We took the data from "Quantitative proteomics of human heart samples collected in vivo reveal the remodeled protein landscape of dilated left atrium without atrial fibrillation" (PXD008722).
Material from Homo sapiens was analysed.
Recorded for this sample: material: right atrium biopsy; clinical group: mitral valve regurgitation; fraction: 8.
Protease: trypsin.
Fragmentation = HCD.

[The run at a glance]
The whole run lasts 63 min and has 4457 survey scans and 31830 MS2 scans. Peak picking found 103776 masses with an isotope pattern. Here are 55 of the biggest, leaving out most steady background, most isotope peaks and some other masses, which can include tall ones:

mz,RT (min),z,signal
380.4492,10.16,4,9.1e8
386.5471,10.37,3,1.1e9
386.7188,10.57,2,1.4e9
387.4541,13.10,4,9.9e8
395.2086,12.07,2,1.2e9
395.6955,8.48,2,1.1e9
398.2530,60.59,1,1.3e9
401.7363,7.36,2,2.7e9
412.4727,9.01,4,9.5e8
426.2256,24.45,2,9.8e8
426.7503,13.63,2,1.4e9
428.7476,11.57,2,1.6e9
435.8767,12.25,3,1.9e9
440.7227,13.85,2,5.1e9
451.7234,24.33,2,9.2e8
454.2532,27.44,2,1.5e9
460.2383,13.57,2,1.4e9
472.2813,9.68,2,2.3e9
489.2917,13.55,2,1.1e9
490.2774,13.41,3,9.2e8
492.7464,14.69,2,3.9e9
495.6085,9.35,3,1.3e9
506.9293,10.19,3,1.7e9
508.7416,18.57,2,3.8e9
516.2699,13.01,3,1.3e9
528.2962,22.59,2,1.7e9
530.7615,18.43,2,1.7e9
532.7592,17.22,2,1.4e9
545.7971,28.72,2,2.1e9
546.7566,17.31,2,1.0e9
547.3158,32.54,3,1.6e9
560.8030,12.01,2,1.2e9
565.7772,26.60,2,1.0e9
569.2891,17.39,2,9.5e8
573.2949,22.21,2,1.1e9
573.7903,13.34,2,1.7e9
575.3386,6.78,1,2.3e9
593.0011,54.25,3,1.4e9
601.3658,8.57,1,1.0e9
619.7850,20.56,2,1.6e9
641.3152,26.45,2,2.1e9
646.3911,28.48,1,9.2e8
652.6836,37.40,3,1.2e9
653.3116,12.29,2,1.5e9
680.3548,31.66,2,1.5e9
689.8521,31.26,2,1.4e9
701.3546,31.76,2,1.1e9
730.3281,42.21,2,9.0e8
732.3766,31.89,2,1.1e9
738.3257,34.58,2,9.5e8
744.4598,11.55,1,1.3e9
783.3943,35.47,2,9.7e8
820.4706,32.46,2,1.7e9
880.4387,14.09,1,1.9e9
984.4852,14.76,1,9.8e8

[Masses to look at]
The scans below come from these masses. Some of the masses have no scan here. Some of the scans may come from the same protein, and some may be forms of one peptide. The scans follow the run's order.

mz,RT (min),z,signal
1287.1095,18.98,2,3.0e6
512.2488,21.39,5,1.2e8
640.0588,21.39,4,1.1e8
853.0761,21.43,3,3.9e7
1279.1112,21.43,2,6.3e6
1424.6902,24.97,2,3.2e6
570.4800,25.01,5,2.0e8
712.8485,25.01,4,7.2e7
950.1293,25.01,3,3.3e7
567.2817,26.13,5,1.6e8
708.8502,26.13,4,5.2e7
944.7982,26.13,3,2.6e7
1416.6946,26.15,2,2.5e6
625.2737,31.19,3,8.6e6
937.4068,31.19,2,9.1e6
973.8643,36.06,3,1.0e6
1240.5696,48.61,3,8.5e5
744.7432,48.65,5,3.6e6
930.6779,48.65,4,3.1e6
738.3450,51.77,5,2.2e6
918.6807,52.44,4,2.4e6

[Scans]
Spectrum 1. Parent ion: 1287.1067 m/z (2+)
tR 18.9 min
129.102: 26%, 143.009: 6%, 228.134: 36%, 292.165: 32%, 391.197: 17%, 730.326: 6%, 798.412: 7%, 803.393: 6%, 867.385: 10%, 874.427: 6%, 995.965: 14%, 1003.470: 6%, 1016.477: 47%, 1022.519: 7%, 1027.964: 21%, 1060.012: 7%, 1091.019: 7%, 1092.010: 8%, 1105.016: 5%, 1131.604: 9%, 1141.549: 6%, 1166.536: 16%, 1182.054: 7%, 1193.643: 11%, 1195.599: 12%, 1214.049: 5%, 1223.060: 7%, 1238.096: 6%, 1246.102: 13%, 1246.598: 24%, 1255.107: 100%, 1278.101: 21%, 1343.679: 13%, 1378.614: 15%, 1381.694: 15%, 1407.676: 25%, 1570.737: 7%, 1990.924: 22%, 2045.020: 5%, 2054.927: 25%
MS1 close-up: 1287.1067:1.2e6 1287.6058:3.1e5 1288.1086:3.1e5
Interpreted peaks: 129.102 [y1-H2O]; 228.134 [b2]; 391.197 [b3]; 730.326 [y6]; 803.393 [y7-CH4SO]; 867.385 [y7]; 874.427 [b7]; 995.965 [y17-CH4SO 2+]; 1003.470 [b8]; 1027.964 [y17 2+]; 1060.012 [y18-CH4SO 2+]; 1092.010 [y18 2+]; 1105.016 [b18 2+]; 1131.604 [y10-CH4SO]; 1166.536 [b9]; 1195.599 [y10]; 1214.049 [b20 2+]; 1255.107 [precursor-CH4SO 2+]; 1278.101 [precursor-H2O 2+]; 1343.679 [y12-CH4SO]; 1378.614 [b11]; 1407.676 [y12]; 1570.737 [y13]; 1990.924 [y17-CH4SO]; 2054.927 [y17]
Assignment: LNYKPEEEYPDLSKHNNHM(+15.99)AK (prob. 99%)

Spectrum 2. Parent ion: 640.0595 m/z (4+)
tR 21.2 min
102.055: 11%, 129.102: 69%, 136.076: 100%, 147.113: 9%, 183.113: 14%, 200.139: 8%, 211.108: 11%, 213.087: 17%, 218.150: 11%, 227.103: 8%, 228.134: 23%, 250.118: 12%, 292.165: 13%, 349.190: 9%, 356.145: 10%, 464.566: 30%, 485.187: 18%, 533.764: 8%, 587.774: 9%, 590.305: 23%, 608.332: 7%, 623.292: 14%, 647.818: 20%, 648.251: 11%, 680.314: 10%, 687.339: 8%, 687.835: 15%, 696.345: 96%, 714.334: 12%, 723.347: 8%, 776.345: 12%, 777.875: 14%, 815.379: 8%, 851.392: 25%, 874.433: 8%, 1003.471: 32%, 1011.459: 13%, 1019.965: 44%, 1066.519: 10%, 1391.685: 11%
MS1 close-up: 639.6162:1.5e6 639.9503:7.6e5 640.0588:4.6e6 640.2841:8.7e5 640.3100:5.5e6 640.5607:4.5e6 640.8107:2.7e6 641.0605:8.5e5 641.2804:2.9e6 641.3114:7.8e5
Compared with scan 1, the neutral mass is about 15.99 Da lighter. Shared peaks include scan 1's b2, b7 and b8. Moved by the same mass, divided by the ion's charge: that scan's y6 to 714.334, y7 to 851.392, y12 to 1391.685, y17 2+ to 1019.965.
Interpreted peaks: 102.055 [imm E]; 129.102 [y1-H2O]; 136.076 [imm Y]; 147.113 [y1]; 200.139 [a2]; 211.108 [b2-NH3]; 213.087 [int(PD)]; 218.150 [y2]; 227.103 [int(PE)]; 228.134 [b2]; 292.165 [int(YK)]; 349.190 [y3]; 356.145 [int(PEE)]; 464.566 [y12 3+]; 485.187 [int(PEEE)]; 533.764 [y9 2+]; 590.305 [y10 2+]; 623.292 [b10-H2O 2+]; 647.818 [y11 2+]; 648.251 [int(PEEEY)]; 680.314 [y17 3+]; 687.339 [y12-H2O 2+]; 687.835 [y12-NH3 2+]; 696.345 [y12 2+]; 714.334 [y6]; 777.875 [y13 2+]; 815.379 [y20 3+]; 851.392 [y7]; 874.433 [b7]; 1003.471 [b8]; 1011.459 [y17-NH3 2+]; 1019.965 [y17 2+]; 1066.519 [y9]; 1391.685 [y12]
Assignment: LNYKPEEEYPDLSKHNNHMAK (prob. 99%)

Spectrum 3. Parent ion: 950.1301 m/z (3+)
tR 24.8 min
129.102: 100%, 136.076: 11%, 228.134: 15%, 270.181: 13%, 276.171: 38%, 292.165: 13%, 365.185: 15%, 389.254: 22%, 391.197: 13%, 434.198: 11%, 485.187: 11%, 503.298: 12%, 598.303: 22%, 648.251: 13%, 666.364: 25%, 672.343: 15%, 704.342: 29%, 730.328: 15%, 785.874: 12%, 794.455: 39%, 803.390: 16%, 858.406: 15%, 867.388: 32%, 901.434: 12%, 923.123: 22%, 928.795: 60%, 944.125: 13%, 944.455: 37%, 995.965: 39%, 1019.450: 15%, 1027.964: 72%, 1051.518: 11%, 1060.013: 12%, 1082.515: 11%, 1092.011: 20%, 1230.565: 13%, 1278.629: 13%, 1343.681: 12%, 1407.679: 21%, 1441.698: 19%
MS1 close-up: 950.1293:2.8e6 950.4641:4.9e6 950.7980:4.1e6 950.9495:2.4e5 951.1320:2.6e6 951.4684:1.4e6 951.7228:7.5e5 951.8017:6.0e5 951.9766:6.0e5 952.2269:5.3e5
Against scan 1, this peptide measures about 275.17 Da heavier. The peaks in common include scan 1's y6, y7, y12, y17 2+ and y18 2+. Moved by the same mass: scan 1's b2 to 503.298 (b4 here), b3 to 666.364 (b5 here), b8 to 1278.629 (b10 here), b9 to 1441.698 (b11 here).
Interpreted peaks: 129.102 [y1-H2O]; 136.076 [imm Y]; 228.134 [int(LN)]; 276.171 [b2]; 292.165 [int(YK)]; 365.185 [y3]; 389.254 [b3]; 391.197 [int(LNY)]; 434.198 [y7 2+]; 485.187 [int(PEEE)]; 503.298 [b4]; 598.303 [y10 2+]; 648.251 [int(PEEEY)]; 666.364 [b5]; 672.343 [y12-CH4SO 2+]; 704.342 [y12 2+]; 730.328 [y6]; 785.874 [y13 2+]; 794.455 [b6]; 803.390 [y7-CH4SO]; 858.406 [y21 3+]; 867.388 [y7]; 928.795 [precursor-CH4SO 3+]; 944.125 [precursor-H2O 3+]; 944.455 [precursor-NH3 3+]; 995.965 [y17-CH4SO 2+]; 1019.450 [y17-NH3 2+]; 1027.964 [y17 2+]; 1051.518 [b17-NH3 2+]; 1060.013 [y18-CH4SO 2+]; 1082.515 [y9]; 1092.011 [y18 2+]; 1230.565 [y20 2+]; 1278.629 [b10]; 1343.681 [y12-CH4SO]; 1407.679 [y12]; 1441.698 [b11]
Assignment: FKLNYKPEEEYPDLSKHNNHM(+15.99)AK (prob. 99%)

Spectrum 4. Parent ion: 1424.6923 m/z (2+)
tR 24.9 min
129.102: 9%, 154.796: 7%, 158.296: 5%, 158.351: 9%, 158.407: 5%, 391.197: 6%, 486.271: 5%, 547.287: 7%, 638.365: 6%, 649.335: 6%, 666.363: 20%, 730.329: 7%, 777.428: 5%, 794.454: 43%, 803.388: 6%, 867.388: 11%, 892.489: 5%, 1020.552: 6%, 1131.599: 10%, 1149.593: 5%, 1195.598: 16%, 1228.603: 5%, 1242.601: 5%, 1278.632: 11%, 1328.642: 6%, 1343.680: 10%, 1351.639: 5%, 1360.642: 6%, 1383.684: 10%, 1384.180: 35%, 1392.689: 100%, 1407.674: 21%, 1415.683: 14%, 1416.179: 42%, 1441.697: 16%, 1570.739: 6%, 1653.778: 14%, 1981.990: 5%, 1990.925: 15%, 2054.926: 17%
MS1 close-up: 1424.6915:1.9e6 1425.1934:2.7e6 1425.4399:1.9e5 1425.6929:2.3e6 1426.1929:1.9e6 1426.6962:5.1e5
Same neutral mass as scan 3, in a different charge state and at about the same time. The peaks in common include that scan's b5, b6, b10, b11, y6, y7 and y12.
Interpreted peaks: 129.102 [y1-H2O]; 391.197 [int(LNY)]; 486.271 [b4-NH3]; 638.365 [a5]; 649.335 [b5-NH3]; 666.363 [b5]; 730.329 [y6]; 777.428 [b6-NH3]; 794.454 [b6]; 803.388 [y7-CH4SO]; 867.388 [y7]; 1020.552 [b8]; 1131.599 [y10-CH4SO]; 1149.593 [b9]; 1195.598 [y10]; 1242.601 [b20 2+]; 1278.632 [b10]; 1343.680 [y12-CH4SO]; 1351.639 [b22 2+]; 1392.689 [precursor-CH4SO 2+]; 1407.674 [y12]; 1415.683 [precursor-H2O 2+]; 1416.179 [precursor-NH3 2+]; 1441.697 [b11]; 1570.739 [y13]; 1653.778 [b13]; 1981.990 [b16]; 1990.925 [y17-CH4SO]; 2054.926 [y17]
Assignment: FKLNYKPEEEYPDLSKHNNHM(+15.99)AK (prob. 95%)

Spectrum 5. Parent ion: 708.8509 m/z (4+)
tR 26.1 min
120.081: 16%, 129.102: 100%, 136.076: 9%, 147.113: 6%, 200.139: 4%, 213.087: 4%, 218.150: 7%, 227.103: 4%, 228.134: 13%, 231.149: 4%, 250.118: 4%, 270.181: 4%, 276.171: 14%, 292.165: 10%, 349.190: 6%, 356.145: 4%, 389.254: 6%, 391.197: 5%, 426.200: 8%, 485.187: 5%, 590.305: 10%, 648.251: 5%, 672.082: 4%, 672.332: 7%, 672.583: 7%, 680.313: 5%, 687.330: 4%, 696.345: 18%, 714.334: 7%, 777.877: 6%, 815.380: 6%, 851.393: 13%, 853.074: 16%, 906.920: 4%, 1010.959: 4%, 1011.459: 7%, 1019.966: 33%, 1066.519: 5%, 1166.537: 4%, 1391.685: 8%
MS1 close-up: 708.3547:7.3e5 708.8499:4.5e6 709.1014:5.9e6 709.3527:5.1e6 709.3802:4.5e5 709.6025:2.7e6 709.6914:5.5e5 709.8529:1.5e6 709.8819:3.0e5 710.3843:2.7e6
Relative to scan 3, this peptide measures about 15.99 Da lighter. Shared peaks include scan 3's b2 and b3. Shifted by that mass, divided by the ion's charge: scan 3's y3 to 349.190, y6 to 714.334, y7 to 851.393, y7 2+ to 426.200, y9 to 1066.519.
Interpreted peaks: 120.081 [imm F]; 129.102 [y1-H2O]; 136.076 [imm Y]; 147.113 [y1]; 200.139 [y2-H2O]; 213.087 [int(PD)]; 218.150 [y2]; 227.103 [int(PE)]; 228.134 [int(LN)]; 276.171 [b2]; 292.165 [int(YK)]; 349.190 [y3]; 356.145 [int(PEE)]; 389.254 [b3]; 391.197 [int(LNY)]; 426.200 [y7 2+]; 485.187 [int(PEEE)]; 590.305 [y10 2+]; 648.251 [int(PEEEY)]; 672.082 [y22 4+]; 672.332 [y22 4+ 13C]; 672.583 [y22 4+ 13C2]; 680.313 [y17 3+]; 696.345 [y12 2+]; 714.334 [y6]; 777.877 [y13 2+]; 815.380 [y20 3+]; 851.393 [y7]; 853.074 [y21 3+]; 906.920 [y15 2+]; 1010.959 [y17-H2O 2+]; 1011.459 [y17-NH3 2+]; 1019.966 [y17 2+]; 1066.519 [y9]; 1391.685 [y12]
Assignment: FKLNYKPEEEYPDLSKHNNHMAK (prob. 99%)

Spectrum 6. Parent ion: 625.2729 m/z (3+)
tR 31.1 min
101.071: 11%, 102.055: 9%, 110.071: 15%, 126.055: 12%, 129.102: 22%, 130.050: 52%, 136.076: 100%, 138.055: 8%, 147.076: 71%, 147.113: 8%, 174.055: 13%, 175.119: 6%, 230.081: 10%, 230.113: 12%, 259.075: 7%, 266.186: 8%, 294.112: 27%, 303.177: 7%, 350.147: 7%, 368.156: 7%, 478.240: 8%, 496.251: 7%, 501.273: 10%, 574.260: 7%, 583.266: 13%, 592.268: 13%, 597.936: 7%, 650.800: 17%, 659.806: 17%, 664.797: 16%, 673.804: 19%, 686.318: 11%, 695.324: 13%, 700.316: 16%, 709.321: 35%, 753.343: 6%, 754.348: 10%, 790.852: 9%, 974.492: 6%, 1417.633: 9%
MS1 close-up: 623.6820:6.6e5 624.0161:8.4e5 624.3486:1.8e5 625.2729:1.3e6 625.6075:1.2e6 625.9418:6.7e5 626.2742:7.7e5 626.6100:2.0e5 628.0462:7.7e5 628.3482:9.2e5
Interpreted peaks: 101.071 [imm Q]; 102.055 [a1]; 110.071 [imm H]; 130.050 [y1-NH3]; 136.076 [imm Y]; 147.076 [y1]; 230.113 [y2-CH4SO]; 294.112 [y2]; 350.147 [b3-H2O]; 368.156 [b3]; 478.240 [b4-H2O]; 496.251 [b4]; 583.266 [b10-H2O 2+]; 592.268 [b10 2+]; 664.797 [b11-H2O 2+]; 673.804 [b11 2+]; 700.316 [b12-H2O 2+]; 709.321 [b12 2+]; 790.852 [b13 2+]; 1417.633 [b12]
Assignment: ETHKPLGDW(+31.99)SYAYM(+15.99)Q (prob. 80%); else something else (prob. 20%)

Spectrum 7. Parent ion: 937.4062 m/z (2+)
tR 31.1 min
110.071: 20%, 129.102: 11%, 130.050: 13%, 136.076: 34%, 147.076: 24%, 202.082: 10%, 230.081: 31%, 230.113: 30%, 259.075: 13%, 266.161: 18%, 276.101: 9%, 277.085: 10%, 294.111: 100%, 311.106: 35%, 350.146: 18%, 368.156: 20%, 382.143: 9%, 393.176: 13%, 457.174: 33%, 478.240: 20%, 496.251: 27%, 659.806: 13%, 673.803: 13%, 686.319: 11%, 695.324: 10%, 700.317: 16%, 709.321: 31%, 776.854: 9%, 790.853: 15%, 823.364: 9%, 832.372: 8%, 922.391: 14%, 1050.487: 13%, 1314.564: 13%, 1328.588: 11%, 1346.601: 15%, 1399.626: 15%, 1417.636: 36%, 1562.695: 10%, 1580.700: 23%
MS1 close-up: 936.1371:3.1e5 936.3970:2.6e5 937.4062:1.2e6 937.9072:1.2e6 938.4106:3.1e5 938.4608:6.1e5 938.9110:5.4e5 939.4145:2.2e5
Interpreted peaks: 110.071 [imm H]; 130.050 [y1-NH3]; 136.076 [imm Y]; 147.076 [y1]; 230.113 [y2-CH4SO]; 266.161 [int(HK)]; 276.101 [y2-H2O]; 277.085 [y2-NH3]; 294.111 [y2]; 311.106 [int(YM(+15.99))]; 350.146 [b3-H2O]; 368.156 [b3]; 382.143 [int(AYM(+15.99))]; 393.176 [y3-CH4SO]; 457.174 [y3]; 478.240 [b4-H2O]; 496.251 [b4]; 673.803 [b11 2+]; 700.317 [b12-H2O 2+]; 709.321 [b12 2+]; 790.853 [b13 2+]; 1314.564 [y11-CH4SO]; 1328.588 [b11-H2O]; 1346.601 [b11]; 1399.626 [b12-H2O]; 1417.636 [b12]; 1562.695 [b13-H2O]; 1580.700 [b13]
Assignment: ETHKPLGDW(+31.99)SYAYM(+15.99)Q (prob. 35%); else something else (prob. 65%)

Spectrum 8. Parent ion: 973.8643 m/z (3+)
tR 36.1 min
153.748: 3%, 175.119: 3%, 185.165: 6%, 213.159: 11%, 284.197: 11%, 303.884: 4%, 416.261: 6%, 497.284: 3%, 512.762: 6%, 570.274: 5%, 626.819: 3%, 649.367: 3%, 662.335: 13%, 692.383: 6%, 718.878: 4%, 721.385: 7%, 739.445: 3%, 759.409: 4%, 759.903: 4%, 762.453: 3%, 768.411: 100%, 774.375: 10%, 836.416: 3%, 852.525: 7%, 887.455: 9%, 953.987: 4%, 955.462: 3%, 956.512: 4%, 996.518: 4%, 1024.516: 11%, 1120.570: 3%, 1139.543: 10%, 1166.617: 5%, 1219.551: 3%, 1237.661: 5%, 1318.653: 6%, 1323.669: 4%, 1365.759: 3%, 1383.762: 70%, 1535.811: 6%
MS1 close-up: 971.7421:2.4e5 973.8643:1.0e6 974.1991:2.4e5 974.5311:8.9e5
Interpreted peaks: none made
Assignment: no peptide assigned

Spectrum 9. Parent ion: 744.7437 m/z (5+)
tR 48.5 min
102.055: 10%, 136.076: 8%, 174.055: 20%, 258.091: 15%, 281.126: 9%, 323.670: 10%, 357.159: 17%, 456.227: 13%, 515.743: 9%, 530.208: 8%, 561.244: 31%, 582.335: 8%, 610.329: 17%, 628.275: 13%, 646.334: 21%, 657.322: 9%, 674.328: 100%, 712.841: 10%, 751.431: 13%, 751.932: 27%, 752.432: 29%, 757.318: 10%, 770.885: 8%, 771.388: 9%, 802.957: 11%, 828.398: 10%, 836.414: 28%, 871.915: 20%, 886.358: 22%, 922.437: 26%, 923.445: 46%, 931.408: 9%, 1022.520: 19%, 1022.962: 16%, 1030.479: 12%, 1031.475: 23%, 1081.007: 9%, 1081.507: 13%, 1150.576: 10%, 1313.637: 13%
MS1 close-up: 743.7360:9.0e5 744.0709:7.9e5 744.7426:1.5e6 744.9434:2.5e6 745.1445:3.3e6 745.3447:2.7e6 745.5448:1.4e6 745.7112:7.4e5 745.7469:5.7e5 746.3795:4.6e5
Interpreted peaks: 102.055 [imm E]; 136.076 [imm Y]; 258.091 [int(PC(+57.02))]; 281.126 [b5 2+]; 357.159 [int(PC(+57.02)V)]; 456.227 [int(PC(+57.02)VV)]; 515.743 [b9 2+]; 561.244 [b5]; 610.329 [b6-CH4SO]; 628.275 [int(PC(+57.02)VVGD)]; 646.334 [a6]; 657.322 [y11 2+]; 674.328 [b6]; 712.841 [y12-NH3 2+]; 770.885 [y13 2+]; 771.388 [b7]; 828.398 [y14 2+]; 836.414 [y7]; 871.915 [y15 2+]; 922.437 [y16 2+]; 923.445 [y8]; 931.408 [b8]; 1022.520 [y9]; 1022.962 [y17-NH3 2+]; 1030.479 [b9]; 1031.475 [y17 2+]; 1081.007 [y18 2+]; 1081.507 [y18 2+ 13C]; 1150.576 [y10]; 1313.637 [y11]
Assignment: GRM(+15.99)EAIPC(+57.02)VVGDEEVW(+31.99)TSDVQYQVSPFNHGHK (prob. 90%)

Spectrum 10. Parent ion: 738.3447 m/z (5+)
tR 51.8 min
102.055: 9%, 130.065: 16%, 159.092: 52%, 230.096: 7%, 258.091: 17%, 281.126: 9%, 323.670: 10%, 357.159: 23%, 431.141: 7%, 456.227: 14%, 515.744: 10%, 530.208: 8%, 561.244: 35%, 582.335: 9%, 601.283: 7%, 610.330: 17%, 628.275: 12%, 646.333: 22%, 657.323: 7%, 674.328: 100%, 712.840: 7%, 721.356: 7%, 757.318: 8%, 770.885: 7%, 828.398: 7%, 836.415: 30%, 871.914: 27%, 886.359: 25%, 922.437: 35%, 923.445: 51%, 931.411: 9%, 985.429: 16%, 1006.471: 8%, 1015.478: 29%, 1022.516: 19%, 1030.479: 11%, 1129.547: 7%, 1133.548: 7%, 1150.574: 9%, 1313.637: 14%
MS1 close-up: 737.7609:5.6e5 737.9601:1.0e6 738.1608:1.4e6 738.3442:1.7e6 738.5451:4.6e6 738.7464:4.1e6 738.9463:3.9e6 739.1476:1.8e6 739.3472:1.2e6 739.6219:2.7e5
Against scan 9, the neutral mass is about 31.99 Da lighter. Recurring here: that scan's y9, y10, y11, y11 2+, y13 2+, y14 2+, y15 2+ and y16 2+. Shifted by that mass, divided by the ion's charge: scan 9's y17 2+ to 1015.478.
Interpreted peaks: 102.055 [imm E]; 159.092 [imm W]; 230.096 [int(PC(+57.02)-CO)]; 258.091 [int(PC(+57.02))]; 281.126 [b5 2+]; 357.159 [int(PC(+57.02)V)]; 431.141 [int(GDEE)]; 456.227 [int(PC(+57.02)VV)]; 515.744 [b9 2+]; 561.244 [b5]; 610.330 [b6-CH4SO]; 628.275 [int(PC(+57.02)VVGD)]; 646.333 [a6]; 657.323 [y11 2+]; 674.328 [b6]; 712.840 [y12-NH3 2+]; 721.356 [y12 2+]; 770.885 [y13 2+]; 828.398 [y14 2+]; 836.415 [y7]; 871.914 [y15 2+]; 922.437 [y16 2+]; 923.445 [y8]; 931.411 [b8]; 1006.471 [y17-H2O 2+]; 1015.478 [y17 2+]; 1022.516 [y9]; 1030.479 [b9]; 1129.547 [b10]; 1133.548 [y10-NH3]; 1150.574 [y10]; 1313.637 [y11]
Assignment: GRM(+15.99)EAIPC(+57.02)VVGDEEVWTSDVQYQVSPFNHGHK (prob. 99%)

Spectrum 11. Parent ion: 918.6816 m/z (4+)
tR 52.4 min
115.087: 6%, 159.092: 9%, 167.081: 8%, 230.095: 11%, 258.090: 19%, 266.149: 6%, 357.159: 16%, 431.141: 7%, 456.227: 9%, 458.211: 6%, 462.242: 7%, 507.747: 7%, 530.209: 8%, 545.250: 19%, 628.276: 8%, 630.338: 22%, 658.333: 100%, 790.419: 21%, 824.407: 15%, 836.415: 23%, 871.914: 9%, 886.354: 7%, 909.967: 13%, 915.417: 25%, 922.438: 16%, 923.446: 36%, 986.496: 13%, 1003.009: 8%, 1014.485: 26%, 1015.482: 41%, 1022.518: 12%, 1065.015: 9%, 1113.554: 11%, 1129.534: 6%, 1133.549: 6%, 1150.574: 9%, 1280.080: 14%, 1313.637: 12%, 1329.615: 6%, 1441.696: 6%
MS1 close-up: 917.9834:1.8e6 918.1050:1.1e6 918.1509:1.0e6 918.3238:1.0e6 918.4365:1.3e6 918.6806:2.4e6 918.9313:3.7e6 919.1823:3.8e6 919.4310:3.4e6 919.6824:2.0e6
Against scan 10, this peptide measures about 15.99 Da lighter. The peaks in common include that scan's y7, y8, y9, y10, y11, y15 2+, y16 2+ and y17 2+. Shifted by that mass, divided by the ion's charge: that scan's b5 to 545.250, b6 to 658.333, b8 to 915.417, b9 to 1014.485, b9 2+ to 507.747.
Interpreted peaks: 159.092 [imm W]; 230.095 [int(PC(+57.02)-CO)]; 258.090 [int(PC(+57.02))]; 357.159 [int(PC(+57.02)V)]; 431.141 [int(GDEE)]; 456.227 [int(PC(+57.02)VV)]; 458.211 [b8 2+]; 507.747 [b9 2+]; 545.250 [b5]; 628.276 [int(PC(+57.02)VVGD)]; 630.338 [a6]; 658.333 [b6]; 836.415 [y7]; 871.914 [y15 2+]; 915.417 [b8]; 922.438 [y16 2+]; 923.446 [y8]; 986.496 [a9]; 1014.485 [b9]; 1015.482 [y17 2+]; 1022.518 [y9]; 1065.015 [y18 2+]; 1113.554 [b10]; 1129.534 [y19 2+]; 1133.549 [y10-NH3]; 1150.574 [y10]; 1280.080 [y22 2+]; 1313.637 [y11]; 1329.615 [y23 2+]; 1441.696 [y12]
Assignment: GRMEAIPC(+57.02)VVGDEEVWTSDVQYQVSPFNHGHK (prob. 99%)

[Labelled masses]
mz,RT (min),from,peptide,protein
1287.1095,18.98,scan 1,LNYKPEEEYPDLSKHNNHM(+15.99)AK,CKM
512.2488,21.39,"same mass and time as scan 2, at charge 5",LNYKPEEEYPDLSKHNNHMAK,CKM
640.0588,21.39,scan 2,LNYKPEEEYPDLSKHNNHMAK,CKM
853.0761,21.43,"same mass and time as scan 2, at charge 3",LNYKPEEEYPDLSKHNNHMAK,CKM
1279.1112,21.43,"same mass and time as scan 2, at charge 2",LNYKPEEEYPDLSKHNNHMAK,CKM
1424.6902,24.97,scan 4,FKLNYKPEEEYPDLSKHNNHM(+15.99)AK,CKM
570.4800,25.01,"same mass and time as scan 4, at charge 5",FKLNYKPEEEYPDLSKHNNHM(+15.99)AK,CKM
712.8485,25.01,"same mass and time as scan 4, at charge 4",FKLNYKPEEEYPDLSKHNNHM(+15.99)AK,CKM
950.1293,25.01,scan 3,FKLNYKPEEEYPDLSKHNNHM(+15.99)AK,CKM
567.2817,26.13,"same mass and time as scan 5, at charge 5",FKLNYKPEEEYPDLSKHNNHMAK,CKM
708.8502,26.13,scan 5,FKLNYKPEEEYPDLSKHNNHMAK,CKM
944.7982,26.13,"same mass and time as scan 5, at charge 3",FKLNYKPEEEYPDLSKHNNHMAK,CKM
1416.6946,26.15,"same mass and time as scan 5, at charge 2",FKLNYKPEEEYPDLSKHNNHMAK,CKM
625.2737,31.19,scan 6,ETHKPLGDW(+31.99)SYAYM(+15.99)Q (uncertain),"ALDH4A1, if the peptide is right"
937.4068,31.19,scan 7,ETHKPLGDW(+31.99)SYAYM(+15.99)Q (only a guess),"ALDH4A1, if the peptide is right"
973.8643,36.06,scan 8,unlabelled,-
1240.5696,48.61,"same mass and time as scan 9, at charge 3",GRM(+15.99)EAIPC(+57.02)VVGDEEVW(+31.99)TSDVQYQVSPFNHGHK,ALDH4A1
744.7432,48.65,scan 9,GRM(+15.99)EAIPC(+57.02)VVGDEEVW(+31.99)TSDVQYQVSPFNHGHK,ALDH4A1
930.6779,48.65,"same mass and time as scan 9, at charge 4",GRM(+15.99)EAIPC(+57.02)VVGDEEVW(+31.99)TSDVQYQVSPFNHGHK,ALDH4A1
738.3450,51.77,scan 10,GRM(+15.99)EAIPC(+57.02)VVGDEEVWTSDVQYQVSPFNHGHK,ALDH4A1
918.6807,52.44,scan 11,GRMEAIPC(+57.02)VVGDEEVWTSDVQYQVSPFNHGHK,ALDH4A1

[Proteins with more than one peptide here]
- Scans 1, 2, 3, 4 and 5: 2 peptides of Creatine kinase M-type (CKM, P06732). These scans cover residues 10-32 of its 381 residues.